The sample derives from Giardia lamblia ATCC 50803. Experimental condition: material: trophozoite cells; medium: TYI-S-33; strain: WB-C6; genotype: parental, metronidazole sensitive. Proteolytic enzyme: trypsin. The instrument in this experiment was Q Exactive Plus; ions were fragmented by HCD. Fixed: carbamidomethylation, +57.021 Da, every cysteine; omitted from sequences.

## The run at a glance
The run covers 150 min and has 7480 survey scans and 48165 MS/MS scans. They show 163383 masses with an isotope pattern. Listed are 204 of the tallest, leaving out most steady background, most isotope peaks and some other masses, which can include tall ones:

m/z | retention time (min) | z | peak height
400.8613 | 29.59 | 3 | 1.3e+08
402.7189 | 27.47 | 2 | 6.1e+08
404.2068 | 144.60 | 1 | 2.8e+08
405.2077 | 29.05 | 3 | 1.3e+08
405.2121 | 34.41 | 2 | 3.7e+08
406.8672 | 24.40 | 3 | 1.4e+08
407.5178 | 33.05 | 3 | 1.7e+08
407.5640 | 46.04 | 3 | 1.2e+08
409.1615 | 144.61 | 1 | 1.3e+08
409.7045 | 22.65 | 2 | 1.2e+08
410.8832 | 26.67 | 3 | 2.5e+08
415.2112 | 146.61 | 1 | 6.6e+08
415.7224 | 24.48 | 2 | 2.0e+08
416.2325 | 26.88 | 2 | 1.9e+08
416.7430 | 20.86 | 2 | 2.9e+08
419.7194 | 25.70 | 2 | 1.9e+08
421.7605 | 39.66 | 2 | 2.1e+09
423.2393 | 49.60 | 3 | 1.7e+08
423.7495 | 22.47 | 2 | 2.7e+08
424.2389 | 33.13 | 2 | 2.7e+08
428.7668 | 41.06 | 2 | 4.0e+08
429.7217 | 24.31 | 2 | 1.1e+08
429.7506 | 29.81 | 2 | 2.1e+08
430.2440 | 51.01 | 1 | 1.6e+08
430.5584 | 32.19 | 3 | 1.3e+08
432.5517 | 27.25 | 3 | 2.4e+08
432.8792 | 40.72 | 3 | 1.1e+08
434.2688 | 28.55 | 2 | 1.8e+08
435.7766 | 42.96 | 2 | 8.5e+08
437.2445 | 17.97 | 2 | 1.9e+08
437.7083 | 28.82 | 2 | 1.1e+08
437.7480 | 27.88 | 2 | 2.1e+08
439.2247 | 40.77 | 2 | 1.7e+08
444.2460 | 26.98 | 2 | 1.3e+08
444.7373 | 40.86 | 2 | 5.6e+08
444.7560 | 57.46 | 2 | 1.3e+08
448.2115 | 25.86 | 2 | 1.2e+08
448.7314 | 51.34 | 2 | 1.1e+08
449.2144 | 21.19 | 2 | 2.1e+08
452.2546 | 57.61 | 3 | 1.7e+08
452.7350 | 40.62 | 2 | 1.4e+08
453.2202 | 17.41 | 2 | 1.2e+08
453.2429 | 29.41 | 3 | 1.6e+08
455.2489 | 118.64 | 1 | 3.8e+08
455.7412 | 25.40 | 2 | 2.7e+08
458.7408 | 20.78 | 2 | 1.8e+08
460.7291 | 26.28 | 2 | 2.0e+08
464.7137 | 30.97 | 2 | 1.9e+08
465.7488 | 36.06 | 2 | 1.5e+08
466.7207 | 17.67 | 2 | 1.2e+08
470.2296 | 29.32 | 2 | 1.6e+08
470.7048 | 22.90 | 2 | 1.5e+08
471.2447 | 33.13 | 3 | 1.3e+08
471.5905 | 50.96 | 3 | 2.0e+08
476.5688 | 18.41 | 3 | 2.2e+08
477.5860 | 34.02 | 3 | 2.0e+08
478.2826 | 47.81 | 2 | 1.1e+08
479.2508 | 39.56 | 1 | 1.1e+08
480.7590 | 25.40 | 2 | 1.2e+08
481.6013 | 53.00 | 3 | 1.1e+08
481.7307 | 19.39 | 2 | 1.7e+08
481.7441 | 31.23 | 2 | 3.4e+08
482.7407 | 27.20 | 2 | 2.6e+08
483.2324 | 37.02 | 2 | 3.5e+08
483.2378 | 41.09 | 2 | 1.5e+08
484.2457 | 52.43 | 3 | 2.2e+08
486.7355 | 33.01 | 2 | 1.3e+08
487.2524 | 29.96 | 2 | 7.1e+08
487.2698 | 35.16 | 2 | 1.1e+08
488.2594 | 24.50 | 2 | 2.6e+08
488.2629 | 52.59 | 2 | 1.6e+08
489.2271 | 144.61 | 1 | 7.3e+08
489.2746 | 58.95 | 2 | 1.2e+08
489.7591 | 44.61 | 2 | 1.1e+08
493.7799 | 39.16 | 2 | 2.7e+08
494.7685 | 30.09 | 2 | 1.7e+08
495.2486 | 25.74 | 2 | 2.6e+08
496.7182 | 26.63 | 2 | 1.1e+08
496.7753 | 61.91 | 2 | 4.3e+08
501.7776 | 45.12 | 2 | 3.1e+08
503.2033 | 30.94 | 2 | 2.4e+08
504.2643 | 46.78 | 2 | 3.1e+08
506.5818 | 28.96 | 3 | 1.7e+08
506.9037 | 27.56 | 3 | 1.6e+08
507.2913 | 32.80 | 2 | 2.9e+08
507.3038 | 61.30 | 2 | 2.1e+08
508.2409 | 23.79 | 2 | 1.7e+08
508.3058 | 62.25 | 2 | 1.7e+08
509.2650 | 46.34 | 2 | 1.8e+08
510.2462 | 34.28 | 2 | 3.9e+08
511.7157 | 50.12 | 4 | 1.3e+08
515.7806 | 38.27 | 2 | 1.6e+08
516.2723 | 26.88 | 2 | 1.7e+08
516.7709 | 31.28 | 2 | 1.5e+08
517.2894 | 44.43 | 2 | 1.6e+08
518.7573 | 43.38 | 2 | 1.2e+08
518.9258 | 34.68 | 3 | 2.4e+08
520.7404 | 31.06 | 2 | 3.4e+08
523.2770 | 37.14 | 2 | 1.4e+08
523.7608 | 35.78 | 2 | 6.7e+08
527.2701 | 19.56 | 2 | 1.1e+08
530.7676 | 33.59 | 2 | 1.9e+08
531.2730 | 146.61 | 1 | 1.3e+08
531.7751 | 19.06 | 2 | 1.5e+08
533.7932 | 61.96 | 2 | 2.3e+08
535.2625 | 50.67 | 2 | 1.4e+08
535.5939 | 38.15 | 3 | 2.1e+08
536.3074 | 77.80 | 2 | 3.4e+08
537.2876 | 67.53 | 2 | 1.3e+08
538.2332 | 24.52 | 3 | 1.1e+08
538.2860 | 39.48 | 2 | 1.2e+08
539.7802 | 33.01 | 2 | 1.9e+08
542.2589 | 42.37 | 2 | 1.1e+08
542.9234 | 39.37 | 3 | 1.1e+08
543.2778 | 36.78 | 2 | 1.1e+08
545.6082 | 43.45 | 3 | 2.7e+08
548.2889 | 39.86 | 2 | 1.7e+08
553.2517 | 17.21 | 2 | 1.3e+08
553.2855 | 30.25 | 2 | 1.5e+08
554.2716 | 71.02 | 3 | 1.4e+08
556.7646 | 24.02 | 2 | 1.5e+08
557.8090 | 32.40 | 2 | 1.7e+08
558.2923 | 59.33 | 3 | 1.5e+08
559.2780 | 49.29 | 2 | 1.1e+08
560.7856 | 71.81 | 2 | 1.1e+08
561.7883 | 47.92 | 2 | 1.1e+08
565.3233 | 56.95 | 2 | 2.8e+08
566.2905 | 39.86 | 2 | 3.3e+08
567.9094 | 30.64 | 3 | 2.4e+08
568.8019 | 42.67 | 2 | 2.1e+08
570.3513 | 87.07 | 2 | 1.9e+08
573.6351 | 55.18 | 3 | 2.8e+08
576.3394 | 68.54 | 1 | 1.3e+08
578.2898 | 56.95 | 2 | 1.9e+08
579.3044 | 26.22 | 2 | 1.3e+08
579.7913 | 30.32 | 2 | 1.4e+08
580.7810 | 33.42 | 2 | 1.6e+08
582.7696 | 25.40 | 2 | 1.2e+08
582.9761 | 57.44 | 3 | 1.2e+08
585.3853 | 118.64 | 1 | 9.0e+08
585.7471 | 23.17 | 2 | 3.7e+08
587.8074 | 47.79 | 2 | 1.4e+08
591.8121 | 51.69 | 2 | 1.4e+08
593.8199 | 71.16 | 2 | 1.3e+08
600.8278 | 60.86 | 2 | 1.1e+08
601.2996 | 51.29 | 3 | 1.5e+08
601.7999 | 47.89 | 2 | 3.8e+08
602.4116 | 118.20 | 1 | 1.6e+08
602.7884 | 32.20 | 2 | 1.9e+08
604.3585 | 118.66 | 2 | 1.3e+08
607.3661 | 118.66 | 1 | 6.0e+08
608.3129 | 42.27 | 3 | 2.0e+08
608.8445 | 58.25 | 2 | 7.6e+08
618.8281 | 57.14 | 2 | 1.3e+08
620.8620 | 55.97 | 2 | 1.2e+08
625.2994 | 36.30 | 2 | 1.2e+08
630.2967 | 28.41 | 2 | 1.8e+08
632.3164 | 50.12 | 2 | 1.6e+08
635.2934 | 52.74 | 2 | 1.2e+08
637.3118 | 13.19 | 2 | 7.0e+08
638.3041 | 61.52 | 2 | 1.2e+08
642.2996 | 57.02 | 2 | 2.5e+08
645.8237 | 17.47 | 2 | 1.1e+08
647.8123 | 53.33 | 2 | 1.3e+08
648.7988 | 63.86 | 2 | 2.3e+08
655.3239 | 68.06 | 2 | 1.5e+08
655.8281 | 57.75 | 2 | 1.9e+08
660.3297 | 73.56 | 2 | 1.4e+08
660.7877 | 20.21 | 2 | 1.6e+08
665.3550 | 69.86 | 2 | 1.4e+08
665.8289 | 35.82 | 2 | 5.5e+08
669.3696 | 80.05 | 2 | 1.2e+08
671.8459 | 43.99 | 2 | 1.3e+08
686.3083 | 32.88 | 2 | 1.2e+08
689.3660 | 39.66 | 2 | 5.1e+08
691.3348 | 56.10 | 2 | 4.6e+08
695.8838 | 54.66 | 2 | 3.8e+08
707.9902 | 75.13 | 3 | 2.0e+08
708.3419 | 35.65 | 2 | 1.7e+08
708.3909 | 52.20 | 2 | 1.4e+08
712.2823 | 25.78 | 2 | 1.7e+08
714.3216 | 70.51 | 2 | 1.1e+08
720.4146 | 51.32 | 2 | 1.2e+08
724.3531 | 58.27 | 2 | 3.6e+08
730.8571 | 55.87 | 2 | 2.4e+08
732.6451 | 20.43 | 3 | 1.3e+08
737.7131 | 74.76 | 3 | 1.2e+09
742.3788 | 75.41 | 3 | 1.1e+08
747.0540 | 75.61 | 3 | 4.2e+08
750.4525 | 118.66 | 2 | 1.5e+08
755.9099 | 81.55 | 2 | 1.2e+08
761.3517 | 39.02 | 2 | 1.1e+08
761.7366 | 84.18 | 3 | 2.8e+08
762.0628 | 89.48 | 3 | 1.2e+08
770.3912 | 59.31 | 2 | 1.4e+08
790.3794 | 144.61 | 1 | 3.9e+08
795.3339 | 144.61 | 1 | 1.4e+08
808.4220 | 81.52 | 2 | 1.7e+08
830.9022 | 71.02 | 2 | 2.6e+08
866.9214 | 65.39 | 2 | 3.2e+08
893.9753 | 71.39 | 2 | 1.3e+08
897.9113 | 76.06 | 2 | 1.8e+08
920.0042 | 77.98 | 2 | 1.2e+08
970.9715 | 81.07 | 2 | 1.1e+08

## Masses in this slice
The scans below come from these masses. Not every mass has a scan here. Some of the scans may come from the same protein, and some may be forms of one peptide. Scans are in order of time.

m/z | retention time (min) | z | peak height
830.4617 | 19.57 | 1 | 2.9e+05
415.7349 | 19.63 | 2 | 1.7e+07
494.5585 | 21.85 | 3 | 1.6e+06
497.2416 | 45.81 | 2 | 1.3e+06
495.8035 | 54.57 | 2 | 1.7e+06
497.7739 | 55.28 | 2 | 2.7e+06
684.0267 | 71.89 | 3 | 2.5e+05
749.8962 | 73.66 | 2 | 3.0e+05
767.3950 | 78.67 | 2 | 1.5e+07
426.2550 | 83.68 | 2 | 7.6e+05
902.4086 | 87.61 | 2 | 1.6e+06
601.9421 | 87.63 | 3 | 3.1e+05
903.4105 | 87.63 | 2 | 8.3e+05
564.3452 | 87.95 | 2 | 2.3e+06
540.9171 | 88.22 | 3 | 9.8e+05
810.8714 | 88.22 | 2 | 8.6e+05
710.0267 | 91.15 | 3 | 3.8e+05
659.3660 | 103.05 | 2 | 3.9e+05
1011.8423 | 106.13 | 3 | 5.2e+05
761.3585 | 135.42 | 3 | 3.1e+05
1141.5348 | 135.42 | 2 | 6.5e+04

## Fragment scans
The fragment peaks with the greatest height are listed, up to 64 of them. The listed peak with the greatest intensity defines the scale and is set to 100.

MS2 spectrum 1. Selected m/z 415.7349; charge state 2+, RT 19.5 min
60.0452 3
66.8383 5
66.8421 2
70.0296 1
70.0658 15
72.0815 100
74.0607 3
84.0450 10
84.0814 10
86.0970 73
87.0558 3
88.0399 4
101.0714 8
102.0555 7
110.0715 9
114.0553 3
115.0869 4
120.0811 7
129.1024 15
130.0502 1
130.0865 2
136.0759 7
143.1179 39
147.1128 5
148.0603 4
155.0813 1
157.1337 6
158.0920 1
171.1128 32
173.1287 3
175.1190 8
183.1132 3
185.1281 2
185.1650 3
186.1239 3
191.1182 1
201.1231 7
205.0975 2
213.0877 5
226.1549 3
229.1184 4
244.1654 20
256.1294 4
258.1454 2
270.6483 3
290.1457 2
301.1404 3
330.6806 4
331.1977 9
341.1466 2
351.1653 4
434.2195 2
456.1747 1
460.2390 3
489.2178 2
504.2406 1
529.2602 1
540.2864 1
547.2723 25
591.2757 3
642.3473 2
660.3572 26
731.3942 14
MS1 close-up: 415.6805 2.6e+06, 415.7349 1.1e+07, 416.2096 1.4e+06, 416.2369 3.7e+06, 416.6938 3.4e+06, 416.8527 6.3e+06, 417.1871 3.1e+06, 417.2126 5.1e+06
Candidates:
1. VAISESPK (prob. 0.99)
Protein: Alcohol dehydrogenase 3 (GL50803_0013350, A0A644F722)
Peaks accounted for:
* 72.0815 = imm(V)
* 86.0970 = imm(L/I)
* 143.1179 = a2
* 171.1128 = b2
* 660.3572 = y6
* 547.2723 = y5
* 244.1654 = y2
* 129.1024 = y1-18
* 70.0658 = imm(P)
* 731.3942 = y7
* 84.0450 = imm(E-18)
* 84.0814 = imm(K-17)
* 331.1977 = y3
* 201.1231 = int. IS
* 102.0555 = imm(E)
* 157.1337 = int. AI-28
* 147.1128 = y1
* 330.6806 = y6^2+
* 60.0452 = imm(S)
* 173.1287 = int. IS-28
* 460.2390 = y4
* 183.1132 = int. IS-18
* 226.1549 = y2-18
* 642.3473 = y6-18
* 130.0865 = y1-17
* 185.1281 = int. AI
* 529.2602 = y5-18

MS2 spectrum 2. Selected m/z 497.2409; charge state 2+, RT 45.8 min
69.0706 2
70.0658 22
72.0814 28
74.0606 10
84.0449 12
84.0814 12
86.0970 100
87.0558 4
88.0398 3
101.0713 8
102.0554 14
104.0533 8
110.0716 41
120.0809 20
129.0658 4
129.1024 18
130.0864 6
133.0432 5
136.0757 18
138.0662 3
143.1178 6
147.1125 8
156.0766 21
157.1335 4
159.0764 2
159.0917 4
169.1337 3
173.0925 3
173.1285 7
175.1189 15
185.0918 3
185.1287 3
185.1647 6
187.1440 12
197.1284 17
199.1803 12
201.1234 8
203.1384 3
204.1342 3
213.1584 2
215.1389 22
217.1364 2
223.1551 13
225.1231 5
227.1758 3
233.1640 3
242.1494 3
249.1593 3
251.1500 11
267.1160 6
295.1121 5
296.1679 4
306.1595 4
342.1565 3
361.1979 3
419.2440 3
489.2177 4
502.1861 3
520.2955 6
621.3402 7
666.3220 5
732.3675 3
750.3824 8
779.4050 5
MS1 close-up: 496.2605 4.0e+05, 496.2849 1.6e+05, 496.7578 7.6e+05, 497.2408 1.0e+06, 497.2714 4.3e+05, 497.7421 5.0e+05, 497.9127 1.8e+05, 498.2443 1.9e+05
Candidates:
1. HLQICWH (prob. 0.30)
Protein: Alcohol dehydrogenase 3 (GL50803_0013350, A0A644F722), if the peptide is right
Peaks accounted for:
* 86.0970 = imm(L/I)
* 110.0716 = imm(H)
* 156.0766 = y1
* 223.1551 = a2
* 84.0449 = imm(Q-17)
* 251.1500 = b2
* 101.0713 = imm(Q)
* 133.0432 = imm(C(cam))
* 159.0917 = imm(W)
* 342.1565 = y2
* 361.1979 = b3-18
* 138.0662 = y1-18
* 502.1861 = y3

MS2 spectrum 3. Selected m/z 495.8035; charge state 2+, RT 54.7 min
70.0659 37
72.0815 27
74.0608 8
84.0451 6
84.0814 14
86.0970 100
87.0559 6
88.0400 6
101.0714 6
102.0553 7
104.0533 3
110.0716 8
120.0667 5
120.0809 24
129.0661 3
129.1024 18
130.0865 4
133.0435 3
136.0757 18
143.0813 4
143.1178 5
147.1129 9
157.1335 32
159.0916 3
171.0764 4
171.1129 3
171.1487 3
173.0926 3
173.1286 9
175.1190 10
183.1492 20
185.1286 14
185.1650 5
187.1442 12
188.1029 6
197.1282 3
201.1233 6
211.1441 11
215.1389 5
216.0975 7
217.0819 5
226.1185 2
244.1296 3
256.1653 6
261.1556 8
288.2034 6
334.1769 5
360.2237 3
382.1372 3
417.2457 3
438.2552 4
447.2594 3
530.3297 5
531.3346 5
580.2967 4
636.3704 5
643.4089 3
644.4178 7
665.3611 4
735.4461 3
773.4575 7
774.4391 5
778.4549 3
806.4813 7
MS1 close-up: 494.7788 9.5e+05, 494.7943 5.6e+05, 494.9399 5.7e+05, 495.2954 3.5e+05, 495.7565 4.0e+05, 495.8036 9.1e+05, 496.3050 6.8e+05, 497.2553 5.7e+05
Candidates:
1. AIAVYLVNK (prob. 0.99)
Protein: Alcohol dehydrogenase 3 (GL50803_0013350, A0A644F722)
Peaks accounted for:
* 86.0970 = imm(L/I)
* 157.1335 = a2
* 72.0815 = imm(V)
* 129.1024 = y1-18
* 136.0757 = imm(Y)
* 185.1286 = b2
* 84.0814 = imm(K-17)
* 147.1129 = y1
* 261.1556 = y2
* 806.4813 = y7
* 87.0559 = imm(N)
* 256.1653 = b3
* 636.3704 = y5
* 143.1178 = int. AV-28
* 334.1769 = int. AVY
* 130.0865 = y1-17
* 244.1296 = y2-17
* 360.2237 = y3
* 447.2594 = int. IAVY
* 171.1129 = int. AV
* 735.4461 = y6

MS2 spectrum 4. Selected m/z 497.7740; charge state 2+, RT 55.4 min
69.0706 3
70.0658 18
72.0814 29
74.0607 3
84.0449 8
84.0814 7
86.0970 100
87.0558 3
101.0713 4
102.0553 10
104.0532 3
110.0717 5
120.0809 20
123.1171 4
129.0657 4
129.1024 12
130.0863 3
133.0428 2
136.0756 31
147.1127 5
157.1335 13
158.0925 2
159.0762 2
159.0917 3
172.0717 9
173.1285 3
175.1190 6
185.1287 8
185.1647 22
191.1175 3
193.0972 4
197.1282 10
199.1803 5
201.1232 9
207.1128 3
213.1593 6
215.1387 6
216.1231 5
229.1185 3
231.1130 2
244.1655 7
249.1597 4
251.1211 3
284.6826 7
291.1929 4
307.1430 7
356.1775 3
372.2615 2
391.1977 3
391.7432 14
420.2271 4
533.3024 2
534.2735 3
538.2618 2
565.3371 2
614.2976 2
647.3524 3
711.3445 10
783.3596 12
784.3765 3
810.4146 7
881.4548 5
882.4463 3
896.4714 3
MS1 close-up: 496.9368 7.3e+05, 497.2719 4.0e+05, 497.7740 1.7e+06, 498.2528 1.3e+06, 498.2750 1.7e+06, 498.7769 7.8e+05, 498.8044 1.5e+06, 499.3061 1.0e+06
Candidates:
1. IAYLNICK (prob. 0.98)
Protein: Alcohol dehydrogenase 3 (GL50803_0013350, A0A644F722)
Peaks accounted for:
* 86.0970 = imm(L/I)
* 136.0756 = imm(Y)
* 157.1335 = a2
* 129.1024 = y1-18
* 185.1287 = b2
* 307.1430 = y2
* 810.4146 = y6
* 84.0814 = imm(K-17)
* 147.1127 = y1
* 881.4548 = y7
* 420.2271 = y3
* 647.3524 = y5
* 130.0863 = y1-17
* 534.2735 = y4
* 391.1977 = int. YLN
* 87.0558 = imm(N)
* 133.0428 = imm(C(cam))

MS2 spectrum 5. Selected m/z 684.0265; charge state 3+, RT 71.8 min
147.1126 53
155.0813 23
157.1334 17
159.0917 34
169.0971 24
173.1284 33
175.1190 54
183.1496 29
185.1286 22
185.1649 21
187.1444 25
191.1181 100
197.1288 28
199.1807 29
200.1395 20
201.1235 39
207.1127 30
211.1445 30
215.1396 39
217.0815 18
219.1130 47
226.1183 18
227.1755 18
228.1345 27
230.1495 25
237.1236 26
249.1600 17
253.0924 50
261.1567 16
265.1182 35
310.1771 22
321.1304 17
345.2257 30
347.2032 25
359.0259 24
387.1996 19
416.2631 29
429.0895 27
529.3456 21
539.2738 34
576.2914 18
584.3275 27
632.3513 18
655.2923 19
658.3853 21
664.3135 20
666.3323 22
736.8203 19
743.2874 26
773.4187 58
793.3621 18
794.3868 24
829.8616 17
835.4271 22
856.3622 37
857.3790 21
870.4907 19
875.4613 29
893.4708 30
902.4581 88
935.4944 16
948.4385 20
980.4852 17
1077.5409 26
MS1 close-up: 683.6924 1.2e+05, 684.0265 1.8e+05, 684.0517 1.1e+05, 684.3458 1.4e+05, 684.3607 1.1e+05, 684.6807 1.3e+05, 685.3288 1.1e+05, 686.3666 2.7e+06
Candidates:
1. SFTSKDPANILNATLSQNK selected as M+1 (prob. 0.35)
Protein: Ankyrin repeat protein 1 (GL50803_004368, A8B3D5), if the peptide is right
Peaks accounted for:
* 147.1126 = y1
* 207.1127 = a2
* 875.4613 = y8
* 948.4385 = b9
* 261.1567 = y2

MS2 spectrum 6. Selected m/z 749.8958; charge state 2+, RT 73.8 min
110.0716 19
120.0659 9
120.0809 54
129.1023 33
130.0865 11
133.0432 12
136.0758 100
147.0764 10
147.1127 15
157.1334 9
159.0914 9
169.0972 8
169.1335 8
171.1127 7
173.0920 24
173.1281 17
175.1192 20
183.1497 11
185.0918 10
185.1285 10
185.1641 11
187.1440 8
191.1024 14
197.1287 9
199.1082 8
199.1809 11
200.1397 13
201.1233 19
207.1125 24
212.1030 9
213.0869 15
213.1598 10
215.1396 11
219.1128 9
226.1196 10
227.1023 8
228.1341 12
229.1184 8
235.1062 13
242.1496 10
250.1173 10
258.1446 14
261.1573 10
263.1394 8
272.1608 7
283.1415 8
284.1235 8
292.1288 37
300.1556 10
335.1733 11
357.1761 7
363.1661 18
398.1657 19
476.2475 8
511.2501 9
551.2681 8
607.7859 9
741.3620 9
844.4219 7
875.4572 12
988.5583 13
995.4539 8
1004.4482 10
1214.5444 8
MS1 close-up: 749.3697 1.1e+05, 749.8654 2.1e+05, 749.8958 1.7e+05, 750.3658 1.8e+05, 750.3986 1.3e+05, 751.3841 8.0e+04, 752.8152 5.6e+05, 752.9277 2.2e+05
Candidates:
1. DPANILNATLSQNK (prob. 0.90)
Protein: Ankyrin repeat protein 1 (GL50803_004368, A8B3D5)
Peaks accounted for:
* 129.1023 = y1-18
* 398.1657 = b4
* 213.0869 = b2
* 147.1127 = y1
* 875.4572 = y8
* 130.0865 = y1-17
* 185.0918 = a2
* 261.1573 = y2
* 511.2501 = b5
* 284.1235 = b3
* 476.2475 = y4

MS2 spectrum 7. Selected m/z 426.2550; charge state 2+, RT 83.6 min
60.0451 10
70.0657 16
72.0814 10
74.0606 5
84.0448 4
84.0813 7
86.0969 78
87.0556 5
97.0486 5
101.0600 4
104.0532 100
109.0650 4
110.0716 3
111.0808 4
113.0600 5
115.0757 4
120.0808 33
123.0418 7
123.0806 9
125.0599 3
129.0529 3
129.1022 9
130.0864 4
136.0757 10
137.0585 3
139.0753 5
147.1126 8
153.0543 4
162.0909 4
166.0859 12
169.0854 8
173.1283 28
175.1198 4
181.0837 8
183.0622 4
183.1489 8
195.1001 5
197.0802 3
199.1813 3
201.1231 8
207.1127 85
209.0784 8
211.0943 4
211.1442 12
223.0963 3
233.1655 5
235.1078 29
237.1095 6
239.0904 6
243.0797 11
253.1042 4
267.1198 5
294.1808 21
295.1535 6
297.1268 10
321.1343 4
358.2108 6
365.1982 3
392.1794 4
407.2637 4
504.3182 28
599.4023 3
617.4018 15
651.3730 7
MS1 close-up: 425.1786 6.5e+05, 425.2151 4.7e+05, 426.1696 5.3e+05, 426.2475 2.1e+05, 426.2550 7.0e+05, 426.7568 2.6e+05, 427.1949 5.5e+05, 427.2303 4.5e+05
Candidates:
1. SFLPLFK (prob. 0.98)
Protein: Interferon-related developmental regulator family protein (GL50803_003098, A0A644F2E6)
Peaks accounted for:
* 207.1127 = a2
* 86.0969 = imm(L/I)
* 120.0808 = imm(F)
* 235.1078 = b2
* 504.3182 = y4
* 294.1808 = y2
* 70.0657 = imm(P)
* 617.4018 = y5
* 211.1442 = int. LP
* 60.0451 = a1
* 129.1022 = y1-18
* 147.1126 = y1
* 183.1489 = int. LP-28
* 84.0813 = imm(K-17)
* 358.2108 = int. FLP
* 130.0864 = y1-17
* 407.2637 = y3

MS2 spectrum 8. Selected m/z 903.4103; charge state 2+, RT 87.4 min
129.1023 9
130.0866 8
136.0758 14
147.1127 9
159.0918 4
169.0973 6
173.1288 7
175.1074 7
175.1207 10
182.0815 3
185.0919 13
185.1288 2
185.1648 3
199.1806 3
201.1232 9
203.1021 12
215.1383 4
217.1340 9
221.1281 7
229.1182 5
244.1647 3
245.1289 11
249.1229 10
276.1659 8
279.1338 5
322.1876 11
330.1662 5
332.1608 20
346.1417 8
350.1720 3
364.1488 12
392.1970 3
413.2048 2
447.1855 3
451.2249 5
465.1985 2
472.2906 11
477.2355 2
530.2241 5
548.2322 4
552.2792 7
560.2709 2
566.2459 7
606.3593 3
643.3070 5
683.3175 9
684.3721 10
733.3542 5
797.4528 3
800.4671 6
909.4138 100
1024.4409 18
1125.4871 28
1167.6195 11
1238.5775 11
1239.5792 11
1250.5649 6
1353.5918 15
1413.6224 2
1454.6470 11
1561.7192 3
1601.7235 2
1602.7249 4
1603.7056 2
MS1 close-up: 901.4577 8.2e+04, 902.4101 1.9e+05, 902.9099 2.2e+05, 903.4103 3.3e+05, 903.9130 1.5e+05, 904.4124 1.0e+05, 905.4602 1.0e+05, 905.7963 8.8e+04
Candidates:
1. TTFTDLTDPEMTEFR selected as M+2 (prob. 0.99)
Protein: Alcohol dehydrogenase 3 (GL50803_0013350, A0A644F722)
Peaks accounted for:
* 909.4138 = y7
* 1125.4871 = y9
* 332.1608 = b3-18
* 1024.4409 = y8
* 1353.5918 = b12
* 185.0919 = b2-18
* 203.1021 = b2
* 364.1488 = int. FTD
* 1239.5792 = y10 isotope
* 322.1876 = y2
* 1454.6470 = y12
* 1238.5775 = y10
* 249.1229 = int. TF
* 175.1207 = y1
* 683.3175 = y5
* 201.1232 = int. DL-28
* 346.1417 = int. FTD-18
* 221.1281 = int. TF-28
* 552.2792 = y4
* 566.2459 = b5
* 175.1074 = a2
* 451.2249 = b4
* 229.1182 = int. DL
* 330.1662 = int. TDL
* 215.1383 = int. LT
* 1602.7249 = y13 isotope
* 548.2322 = b5-18
* 350.1720 = b3
* 477.2355 = int. FTDL
* 1601.7235 = y13
* 465.1985 = int. TFTD

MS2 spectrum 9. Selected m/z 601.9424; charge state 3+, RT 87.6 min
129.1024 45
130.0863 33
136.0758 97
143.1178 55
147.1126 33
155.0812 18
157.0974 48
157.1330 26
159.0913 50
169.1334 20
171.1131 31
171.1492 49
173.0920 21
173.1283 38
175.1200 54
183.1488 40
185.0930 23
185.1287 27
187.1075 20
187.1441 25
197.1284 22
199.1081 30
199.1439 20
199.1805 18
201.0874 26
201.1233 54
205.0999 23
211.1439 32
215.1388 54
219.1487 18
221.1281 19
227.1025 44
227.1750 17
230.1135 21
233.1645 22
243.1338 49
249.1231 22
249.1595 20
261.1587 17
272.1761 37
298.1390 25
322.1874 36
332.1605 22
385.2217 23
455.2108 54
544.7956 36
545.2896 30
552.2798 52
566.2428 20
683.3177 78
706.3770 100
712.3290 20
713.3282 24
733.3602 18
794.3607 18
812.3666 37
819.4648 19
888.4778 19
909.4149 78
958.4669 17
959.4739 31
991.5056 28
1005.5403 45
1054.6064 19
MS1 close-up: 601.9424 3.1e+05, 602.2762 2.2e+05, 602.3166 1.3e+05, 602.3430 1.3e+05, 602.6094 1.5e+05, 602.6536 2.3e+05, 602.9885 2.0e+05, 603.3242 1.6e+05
Candidates:
1. TTFTDLTDPEMTEFR (prob. 0.99)
Protein: Alcohol dehydrogenase 3 (GL50803_0013350, A0A644F722)
Peaks accounted for:
* 683.3177 = y5
* 909.4149 = y7
* 455.2108 = y7^2+
* 175.1200 = y1
* 552.2798 = y4
* 812.3666 = y6
* 322.1874 = y2
* 185.0930 = b2-18
* 332.1605 = b3-18
* 566.2428 = b5
* 794.3607 = y6-18
Probably co-isolated: VVWIPEFVSK, 2+, precursor 602.34. Ions: y1 147.1126, b2 199.1439, b3 385.2217, y6 706.3770, y7 819.4648, y8 1005.5403

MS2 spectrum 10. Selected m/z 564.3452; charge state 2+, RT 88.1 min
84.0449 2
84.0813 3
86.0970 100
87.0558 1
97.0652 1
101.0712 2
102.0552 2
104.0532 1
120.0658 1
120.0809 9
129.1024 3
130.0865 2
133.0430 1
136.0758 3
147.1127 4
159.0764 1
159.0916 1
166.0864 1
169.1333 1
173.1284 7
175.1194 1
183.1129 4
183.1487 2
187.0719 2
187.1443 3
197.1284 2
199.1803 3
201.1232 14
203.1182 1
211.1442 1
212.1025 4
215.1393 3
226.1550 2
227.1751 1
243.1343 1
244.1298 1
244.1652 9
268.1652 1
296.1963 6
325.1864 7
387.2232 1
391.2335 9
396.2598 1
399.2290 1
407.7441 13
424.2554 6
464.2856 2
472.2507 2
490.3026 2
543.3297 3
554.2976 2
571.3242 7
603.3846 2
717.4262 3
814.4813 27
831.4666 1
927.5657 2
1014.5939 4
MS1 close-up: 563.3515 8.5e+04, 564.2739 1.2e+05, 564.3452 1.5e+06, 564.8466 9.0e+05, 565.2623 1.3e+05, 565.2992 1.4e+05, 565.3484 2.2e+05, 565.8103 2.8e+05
Candidates:
1. ISIPNLVFPK (prob. 0.99)
Protein: Alcohol dehydrogenase 3 (GL50803_0013350, A0A644F722)
Peaks accounted for:
* 86.0970 = imm(L/I)
* 814.4813 = y7
* 201.1232 = b2
* 407.7441 = y7^2+
* 391.2335 = y3
* 120.0809 = imm(F)
* 244.1652 = y2
* 571.3242 = int. PNLVF
* 173.1284 = a2
* 325.1864 = int. IPN
* 424.2554 = int. PNLV
* 296.1963 = b3-18
* 212.1025 = int. PN
* 147.1127 = y1
* 183.1129 = b2-18
* 1014.5939 = y9
* 129.1024 = y1-18
* 717.4262 = y6
* 84.0813 = imm(K-17)
* 927.5657 = y8
* 490.3026 = y4
* 464.2856 = y8^2+
* 603.3846 = y5
* 130.0865 = y1-17
* 226.1550 = y2-18
* 183.1487 = int. IP-28
* 211.1442 = int. IP
* 399.2290 = y7-17^2+
* 87.0558 = imm(N)

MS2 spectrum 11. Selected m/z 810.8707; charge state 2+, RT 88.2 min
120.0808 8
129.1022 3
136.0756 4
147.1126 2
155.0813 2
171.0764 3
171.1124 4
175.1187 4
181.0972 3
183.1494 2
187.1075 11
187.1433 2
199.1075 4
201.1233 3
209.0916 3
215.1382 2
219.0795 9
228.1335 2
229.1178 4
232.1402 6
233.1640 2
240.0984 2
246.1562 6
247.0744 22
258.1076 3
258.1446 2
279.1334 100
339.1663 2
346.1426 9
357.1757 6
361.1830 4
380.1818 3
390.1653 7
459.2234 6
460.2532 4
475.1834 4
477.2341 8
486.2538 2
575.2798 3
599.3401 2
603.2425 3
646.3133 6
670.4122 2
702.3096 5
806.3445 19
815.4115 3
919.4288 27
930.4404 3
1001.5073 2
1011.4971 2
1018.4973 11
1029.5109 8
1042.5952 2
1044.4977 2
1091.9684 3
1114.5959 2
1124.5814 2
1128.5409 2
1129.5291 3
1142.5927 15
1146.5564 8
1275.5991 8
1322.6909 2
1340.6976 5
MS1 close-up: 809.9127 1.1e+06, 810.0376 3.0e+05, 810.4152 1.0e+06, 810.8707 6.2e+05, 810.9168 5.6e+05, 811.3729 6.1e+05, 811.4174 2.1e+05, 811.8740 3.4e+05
Candidates:
1. DMVEQVICADVEGR (prob. 0.99)
Protein: Alcohol dehydrogenase 3 (GL50803_0013350, A0A644F722)
Peaks accounted for:
* 919.4288 = y8
* 247.0744 = b2
* 806.3445 = y7
* 1018.4973 = y9
* 346.1426 = b3
* 219.0795 = a2
* 1146.5564 = y10
* 1275.5991 = y11
* 232.1402 = y2
* 357.1757 = int. VEQ
* 646.3133 = y6
* 702.3096 = b6
* 460.2532 = y4
* 361.1830 = y3
* 475.1834 = b4
* 175.1187 = y1
* 603.2425 = b5
* 575.2798 = y5
* 1129.5291 = y10-17
* 339.1663 = int. VEQ-18
* 1128.5409 = y10-18

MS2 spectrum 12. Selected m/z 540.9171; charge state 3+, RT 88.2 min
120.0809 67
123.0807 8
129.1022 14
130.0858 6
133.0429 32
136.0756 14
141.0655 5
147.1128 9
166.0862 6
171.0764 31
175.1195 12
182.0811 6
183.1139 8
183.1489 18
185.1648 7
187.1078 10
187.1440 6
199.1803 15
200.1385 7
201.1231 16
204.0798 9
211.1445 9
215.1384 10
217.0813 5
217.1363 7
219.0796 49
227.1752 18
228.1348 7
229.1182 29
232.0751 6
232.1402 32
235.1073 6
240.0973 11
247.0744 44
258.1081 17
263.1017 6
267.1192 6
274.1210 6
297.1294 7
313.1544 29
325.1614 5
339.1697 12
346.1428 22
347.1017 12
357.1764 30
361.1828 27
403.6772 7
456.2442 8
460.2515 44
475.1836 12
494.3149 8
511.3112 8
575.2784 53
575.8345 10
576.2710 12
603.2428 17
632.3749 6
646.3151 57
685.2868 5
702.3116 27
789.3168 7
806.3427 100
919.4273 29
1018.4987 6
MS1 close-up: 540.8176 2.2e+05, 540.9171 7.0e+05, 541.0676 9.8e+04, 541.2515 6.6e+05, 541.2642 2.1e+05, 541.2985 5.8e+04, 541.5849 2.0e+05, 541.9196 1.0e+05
The same neutral mass as scan 11, in a different charge state and at about the same time. The peaks in common include that scan's y2, y3, y4, y5, y6, y7, y8 and y9.
Candidates:
1. DMVEQVICADVEGR (prob. 0.99)
Protein: Alcohol dehydrogenase 3 (GL50803_0013350, A0A644F722)
Peaks accounted for:
* 806.3427 = y7
* 646.3151 = y6
* 575.2784 = y5
* 219.0796 = a2
* 247.0744 = b2
* 460.2515 = y4
* 232.1402 = y2
* 133.0429 = imm(C(cam))
* 357.1764 = int. VEQ
* 229.1182 = int. VE
* 919.4273 = y8
* 361.1828 = y3
* 702.3116 = b6
* 346.1428 = b3
* 603.2428 = b5
* 258.1081 = int. EQ
* 201.1231 = int. VE-28
* 175.1195 = y1
* 475.1836 = b4
* 347.1017 = int. CAD
* 240.0973 = int. EQ-18
* 204.0798 = int. CA-28
* 456.2442 = int. VEQV
* 228.1348 = int. QV
* 200.1385 = int. QV-28
* 789.3168 = y7-17
* 403.6772 = y7^2+
* 232.0751 = int. CA
* 274.1210 = int. IC
* 1018.4987 = y9
* 685.2868 = b6-17

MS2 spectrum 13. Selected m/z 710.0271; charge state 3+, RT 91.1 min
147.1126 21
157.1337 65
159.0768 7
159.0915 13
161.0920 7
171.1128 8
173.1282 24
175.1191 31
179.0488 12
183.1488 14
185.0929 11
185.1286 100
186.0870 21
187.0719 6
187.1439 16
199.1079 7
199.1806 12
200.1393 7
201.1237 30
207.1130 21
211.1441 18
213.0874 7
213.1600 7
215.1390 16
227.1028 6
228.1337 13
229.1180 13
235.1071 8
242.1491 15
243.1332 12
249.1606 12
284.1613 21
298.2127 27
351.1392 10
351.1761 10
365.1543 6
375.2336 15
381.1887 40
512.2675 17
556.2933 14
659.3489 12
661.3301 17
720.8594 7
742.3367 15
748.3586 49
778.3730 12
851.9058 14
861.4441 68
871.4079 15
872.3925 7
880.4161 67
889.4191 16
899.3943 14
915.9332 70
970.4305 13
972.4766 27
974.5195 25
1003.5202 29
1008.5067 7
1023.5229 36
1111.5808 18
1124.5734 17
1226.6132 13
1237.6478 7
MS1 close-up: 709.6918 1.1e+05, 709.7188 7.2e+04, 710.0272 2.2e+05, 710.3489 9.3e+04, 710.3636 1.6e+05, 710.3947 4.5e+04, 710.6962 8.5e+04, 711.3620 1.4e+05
Candidates:
1. LALAGFDDVDHIISGNDTVR (prob. 0.99)
Protein: Interferon-related developmental regulator family protein (GL50803_003098, A0A644F2E6)
Peaks accounted for:
* 185.1286 = b2
* 915.9332 = y17^2+
* 861.4441 = y8
* 880.4161 = y16^2+
* 157.1337 = a2
* 748.3586 = y7
* 175.1191 = y1
* 201.1237 = int. IS
* 972.4766 = y18^2+
* 298.2127 = b3
* 974.5195 = y9
* 173.1282 = int. IS-28
* 1111.5808 = y10
* 661.3301 = y6
* 242.1491 = int. LAG
* 375.2336 = y3
* 871.4079 = y16-18^2+
* 556.2933 = y10^2+
* 851.9058 = y15^2+
* 1226.6132 = y11
* 778.3730 = y14^2+
* 720.8594 = y13^2+

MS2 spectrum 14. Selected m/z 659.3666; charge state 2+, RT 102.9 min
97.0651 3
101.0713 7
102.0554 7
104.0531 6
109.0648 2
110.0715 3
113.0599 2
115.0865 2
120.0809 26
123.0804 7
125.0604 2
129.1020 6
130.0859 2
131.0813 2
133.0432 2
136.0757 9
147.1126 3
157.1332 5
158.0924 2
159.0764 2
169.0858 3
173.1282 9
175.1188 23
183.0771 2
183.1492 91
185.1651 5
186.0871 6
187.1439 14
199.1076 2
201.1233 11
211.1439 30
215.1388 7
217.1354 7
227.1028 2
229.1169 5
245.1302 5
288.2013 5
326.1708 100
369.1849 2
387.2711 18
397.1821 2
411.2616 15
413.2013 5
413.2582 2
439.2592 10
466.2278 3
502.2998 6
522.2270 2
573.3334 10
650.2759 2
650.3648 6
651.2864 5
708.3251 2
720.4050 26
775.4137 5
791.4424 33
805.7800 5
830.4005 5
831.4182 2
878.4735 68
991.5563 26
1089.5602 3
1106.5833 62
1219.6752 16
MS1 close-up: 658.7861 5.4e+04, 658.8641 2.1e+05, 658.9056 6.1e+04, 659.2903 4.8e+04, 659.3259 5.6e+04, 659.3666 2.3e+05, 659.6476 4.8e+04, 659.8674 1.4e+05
Candidates:
1. PLDLSAFADVIR selected as M+1 (prob. 0.99)
Protein: Alcohol dehydrogenase 3 (GL50803_0013350, A0A644F722)
Peaks accounted for:
* 326.1708 = b3
* 183.1492 = a2
* 878.4735 = y8
* 1106.5833 = y10
* 791.4424 = y7
* 211.1439 = b2
* 120.0809 = imm(F)
* 991.5563 = y9
* 720.4050 = y6
* 175.1188 = y1
* 387.2711 = y3
* 1219.6752 = y11
* 411.2616 = a4
* 201.1233 = int. LS
* 439.2592 = b4
* 573.3334 = y5
* 173.1282 = int. LS-28
* 502.2998 = y4
* 229.1169 = int. LD
* 288.2013 = y2
* 1089.5602 = y10-17
* 131.0813 = int. SA-28
* 159.0764 = int. SA
* 158.0924 = y1-17

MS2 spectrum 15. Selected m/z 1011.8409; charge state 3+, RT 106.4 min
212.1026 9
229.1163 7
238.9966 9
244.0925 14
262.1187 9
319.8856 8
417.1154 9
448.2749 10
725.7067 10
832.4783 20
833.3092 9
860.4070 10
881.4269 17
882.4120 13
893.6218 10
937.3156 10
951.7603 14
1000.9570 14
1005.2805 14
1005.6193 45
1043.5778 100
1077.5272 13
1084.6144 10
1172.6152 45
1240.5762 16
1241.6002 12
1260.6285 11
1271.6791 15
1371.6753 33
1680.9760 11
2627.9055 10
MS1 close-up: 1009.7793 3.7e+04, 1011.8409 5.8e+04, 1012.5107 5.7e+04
Candidates:
1. DILASHEIESYLFNEVEPNPSTVTVTK selected as M+1 (prob. 0.90)
Protein: Alcohol dehydrogenase 3 (GL50803_0013350, A0A644F722)
Peaks accounted for:
* 1043.5778 = y10
* 1172.6152 = y11
* 1371.6753 = b12
* 832.4783 = y8
* 881.4269 = b15^2+
* 1240.5762 = b11-18
* 1271.6791 = y12
* 244.0925 = int. NE
* 1077.5272 = y19^2+
* 448.2749 = y4
* 262.1187 = int. FN
* 212.1026 = int. PN
* 229.1163 = b2

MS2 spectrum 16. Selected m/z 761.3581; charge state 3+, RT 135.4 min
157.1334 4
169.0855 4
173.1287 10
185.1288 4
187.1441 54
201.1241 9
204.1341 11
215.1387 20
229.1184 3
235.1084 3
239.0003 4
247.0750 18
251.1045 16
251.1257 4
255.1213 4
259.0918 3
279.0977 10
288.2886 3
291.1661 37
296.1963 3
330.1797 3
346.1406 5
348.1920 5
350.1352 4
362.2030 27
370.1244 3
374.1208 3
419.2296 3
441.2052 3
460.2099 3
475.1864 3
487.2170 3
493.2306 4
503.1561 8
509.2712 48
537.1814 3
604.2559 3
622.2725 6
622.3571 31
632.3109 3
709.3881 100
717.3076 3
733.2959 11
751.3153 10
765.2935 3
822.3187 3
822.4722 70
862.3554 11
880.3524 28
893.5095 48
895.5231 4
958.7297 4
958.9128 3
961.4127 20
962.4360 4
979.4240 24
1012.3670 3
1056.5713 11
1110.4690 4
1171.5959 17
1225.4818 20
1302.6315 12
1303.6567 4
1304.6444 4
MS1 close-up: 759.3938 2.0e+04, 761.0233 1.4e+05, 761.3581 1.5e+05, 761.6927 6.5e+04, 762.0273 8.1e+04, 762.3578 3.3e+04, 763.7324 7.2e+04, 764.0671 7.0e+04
Candidates:
1. TLYDEEEVMDYAISLFASGK selected as M+1 (prob. 0.99)
Protein: Alcohol dehydrogenase 3 (GL50803_0013350, A0A644F722)
Peaks accounted for:
* 709.3881 = y7
* 822.4722 = y8
* 187.1441 = a2
* 893.5095 = y9
* 509.2712 = y5
* 291.1661 = y3
* 622.3571 = y6
* 880.3524 = b7
* 362.2030 = y4
* 979.4240 = b8
* 961.4127 = b8-18
* 215.1387 = b2
* 1225.4818 = b10
* 247.0750 = int. MD
* 1171.5959 = y11
* 251.1045 = int. YD-28
* 1302.6315 = y12
* 1056.5713 = y10
* 204.1341 = y2
* 173.1287 = int. IS-28
* 279.0977 = int. YD
* 751.3153 = b6
* 201.1241 = int. IS
* 622.2725 = b5
* 346.1406 = int. VMD
* 348.1920 = int. YAI
* 1110.4690 = b9
* 493.2306 = b4
* 157.1334 = int. AI-28
* 350.1352 = int. DYA
* 185.1288 = int. AI
* 259.0918 = int. EE
* 419.2296 = int. SLFA
* 604.2559 = b5-18
* 235.1084 = int. YA
* 475.1864 = int. EVMD
* 537.1814 = int. YDEE
* 229.1184 = int. EV
* 374.1208 = int. DEE

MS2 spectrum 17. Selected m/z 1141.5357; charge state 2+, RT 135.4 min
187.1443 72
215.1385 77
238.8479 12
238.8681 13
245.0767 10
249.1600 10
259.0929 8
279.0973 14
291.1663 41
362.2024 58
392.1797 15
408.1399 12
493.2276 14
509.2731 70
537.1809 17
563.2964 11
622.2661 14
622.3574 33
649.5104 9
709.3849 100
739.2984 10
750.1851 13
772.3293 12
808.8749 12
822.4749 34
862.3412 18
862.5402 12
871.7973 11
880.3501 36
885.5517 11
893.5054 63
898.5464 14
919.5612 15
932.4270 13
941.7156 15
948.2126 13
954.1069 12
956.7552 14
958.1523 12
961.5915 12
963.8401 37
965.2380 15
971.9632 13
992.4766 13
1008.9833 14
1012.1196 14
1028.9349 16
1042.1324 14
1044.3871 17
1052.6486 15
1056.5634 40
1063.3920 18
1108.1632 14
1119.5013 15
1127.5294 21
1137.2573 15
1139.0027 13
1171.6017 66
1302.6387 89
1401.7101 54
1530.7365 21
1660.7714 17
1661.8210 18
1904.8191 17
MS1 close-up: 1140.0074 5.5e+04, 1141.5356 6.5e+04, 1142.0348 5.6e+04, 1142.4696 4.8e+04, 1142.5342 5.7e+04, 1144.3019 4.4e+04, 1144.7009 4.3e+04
Candidates:
1. TLYDEEEVMDYAISLFASGK selected as M+1 (prob. 0.99)
Protein: Alcohol dehydrogenase 3 (GL50803_0013350, A0A644F722)
Peaks accounted for:
* 709.3849 = y7
* 1302.6387 = y12
* 215.1385 = b2
* 187.1443 = a2
* 509.2731 = y5
* 1171.6017 = y11
* 893.5054 = y9
* 362.2024 = y4
* 1401.7101 = y13
* 291.1663 = y3
* 1056.5634 = y10
* 880.3501 = b7
* 822.4749 = y8
* 622.3574 = y6
* 1530.7365 = y14
* 862.3412 = b7-18
* 537.1809 = int. YDEE
* 392.1797 = int. LYD
* 279.0973 = int. YD
* 622.2661 = b5
* 493.2276 = b4
* 408.1399 = int. YDE
* 245.0767 = int. DE
* 259.0929 = int. EE

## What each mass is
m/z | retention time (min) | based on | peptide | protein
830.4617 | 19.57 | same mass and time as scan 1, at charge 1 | VAISESPK | Alcohol dehydrogenase 3 (A0A644F722)
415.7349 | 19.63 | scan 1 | VAISESPK | Alcohol dehydrogenase 3 (A0A644F722)
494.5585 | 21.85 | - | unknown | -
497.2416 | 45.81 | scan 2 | HLQICWH (only a guess) | Alcohol dehydrogenase 3 (A0A644F722), if the peptide is right
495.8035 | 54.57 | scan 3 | AIAVYLVNK | Alcohol dehydrogenase 3 (A0A644F722)
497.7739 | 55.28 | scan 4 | IAYLNICK | Alcohol dehydrogenase 3 (A0A644F722)
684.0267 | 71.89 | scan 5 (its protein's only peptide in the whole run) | SFTSKDPANILNATLSQNK selected as M+1 (only a guess) | Ankyrin repeat protein 1 (A8B3D5), if the peptide is right (rests on one peptide)
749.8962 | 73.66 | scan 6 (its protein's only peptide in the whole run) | DPANILNATLSQNK | Ankyrin repeat protein 1 (A8B3D5) (rests on one peptide)
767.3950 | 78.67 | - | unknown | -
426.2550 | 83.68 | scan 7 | SFLPLFK | Interferon-related developmental regulator family protein (A0A644F2E6)
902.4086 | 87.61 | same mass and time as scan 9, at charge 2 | TTFTDLTDPEMTEFR | Alcohol dehydrogenase 3 (A0A644F722)
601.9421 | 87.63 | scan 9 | TTFTDLTDPEMTEFR | Alcohol dehydrogenase 3 (A0A644F722)
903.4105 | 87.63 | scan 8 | TTFTDLTDPEMTEFR selected as M+2 | Alcohol dehydrogenase 3 (A0A644F722)
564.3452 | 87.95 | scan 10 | ISIPNLVFPK | Alcohol dehydrogenase 3 (A0A644F722)
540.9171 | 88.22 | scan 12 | DMVEQVICADVEGR | Alcohol dehydrogenase 3 (A0A644F722)
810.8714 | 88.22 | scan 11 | DMVEQVICADVEGR | Alcohol dehydrogenase 3 (A0A644F722)
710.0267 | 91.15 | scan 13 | LALAGFDDVDHIISGNDTVR | Interferon-related developmental regulator family protein (A0A644F2E6)
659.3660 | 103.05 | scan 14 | PLDLSAFADVIR selected as M+1 | Alcohol dehydrogenase 3 (A0A644F722)
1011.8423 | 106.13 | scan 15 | DILASHEIESYLFNEVEPNPSTVTVTK selected as M+1 | Alcohol dehydrogenase 3 (A0A644F722)
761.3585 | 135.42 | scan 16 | TLYDEEEVMDYAISLFASGK selected as M+1 | Alcohol dehydrogenase 3 (A0A644F722)
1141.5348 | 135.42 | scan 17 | TLYDEEEVMDYAISLFASGK selected as M+1 | Alcohol dehydrogenase 3 (A0A644F722)

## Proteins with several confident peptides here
- Scans 1, 3, 4, 8, 9, 10, 11, 12, 14, 15, 16 and 17: 9 peptides of Alcohol dehydrogenase 3 (GL50803_0013350, A0A644F722). These scans cover residues 2-13, 58-84, 111-119, 124-131, 161-170, 237-251, 297-304, 336-349 and 351-370 of its 406 residues. Scan 2 may belong here too.
- Scans 7 and 13: 2 peptides of Interferon-related developmental regulator family protein (GL50803_003098, A0A644F2E6). These scans cover residues 241-247 and 310-329 of its 375 residues.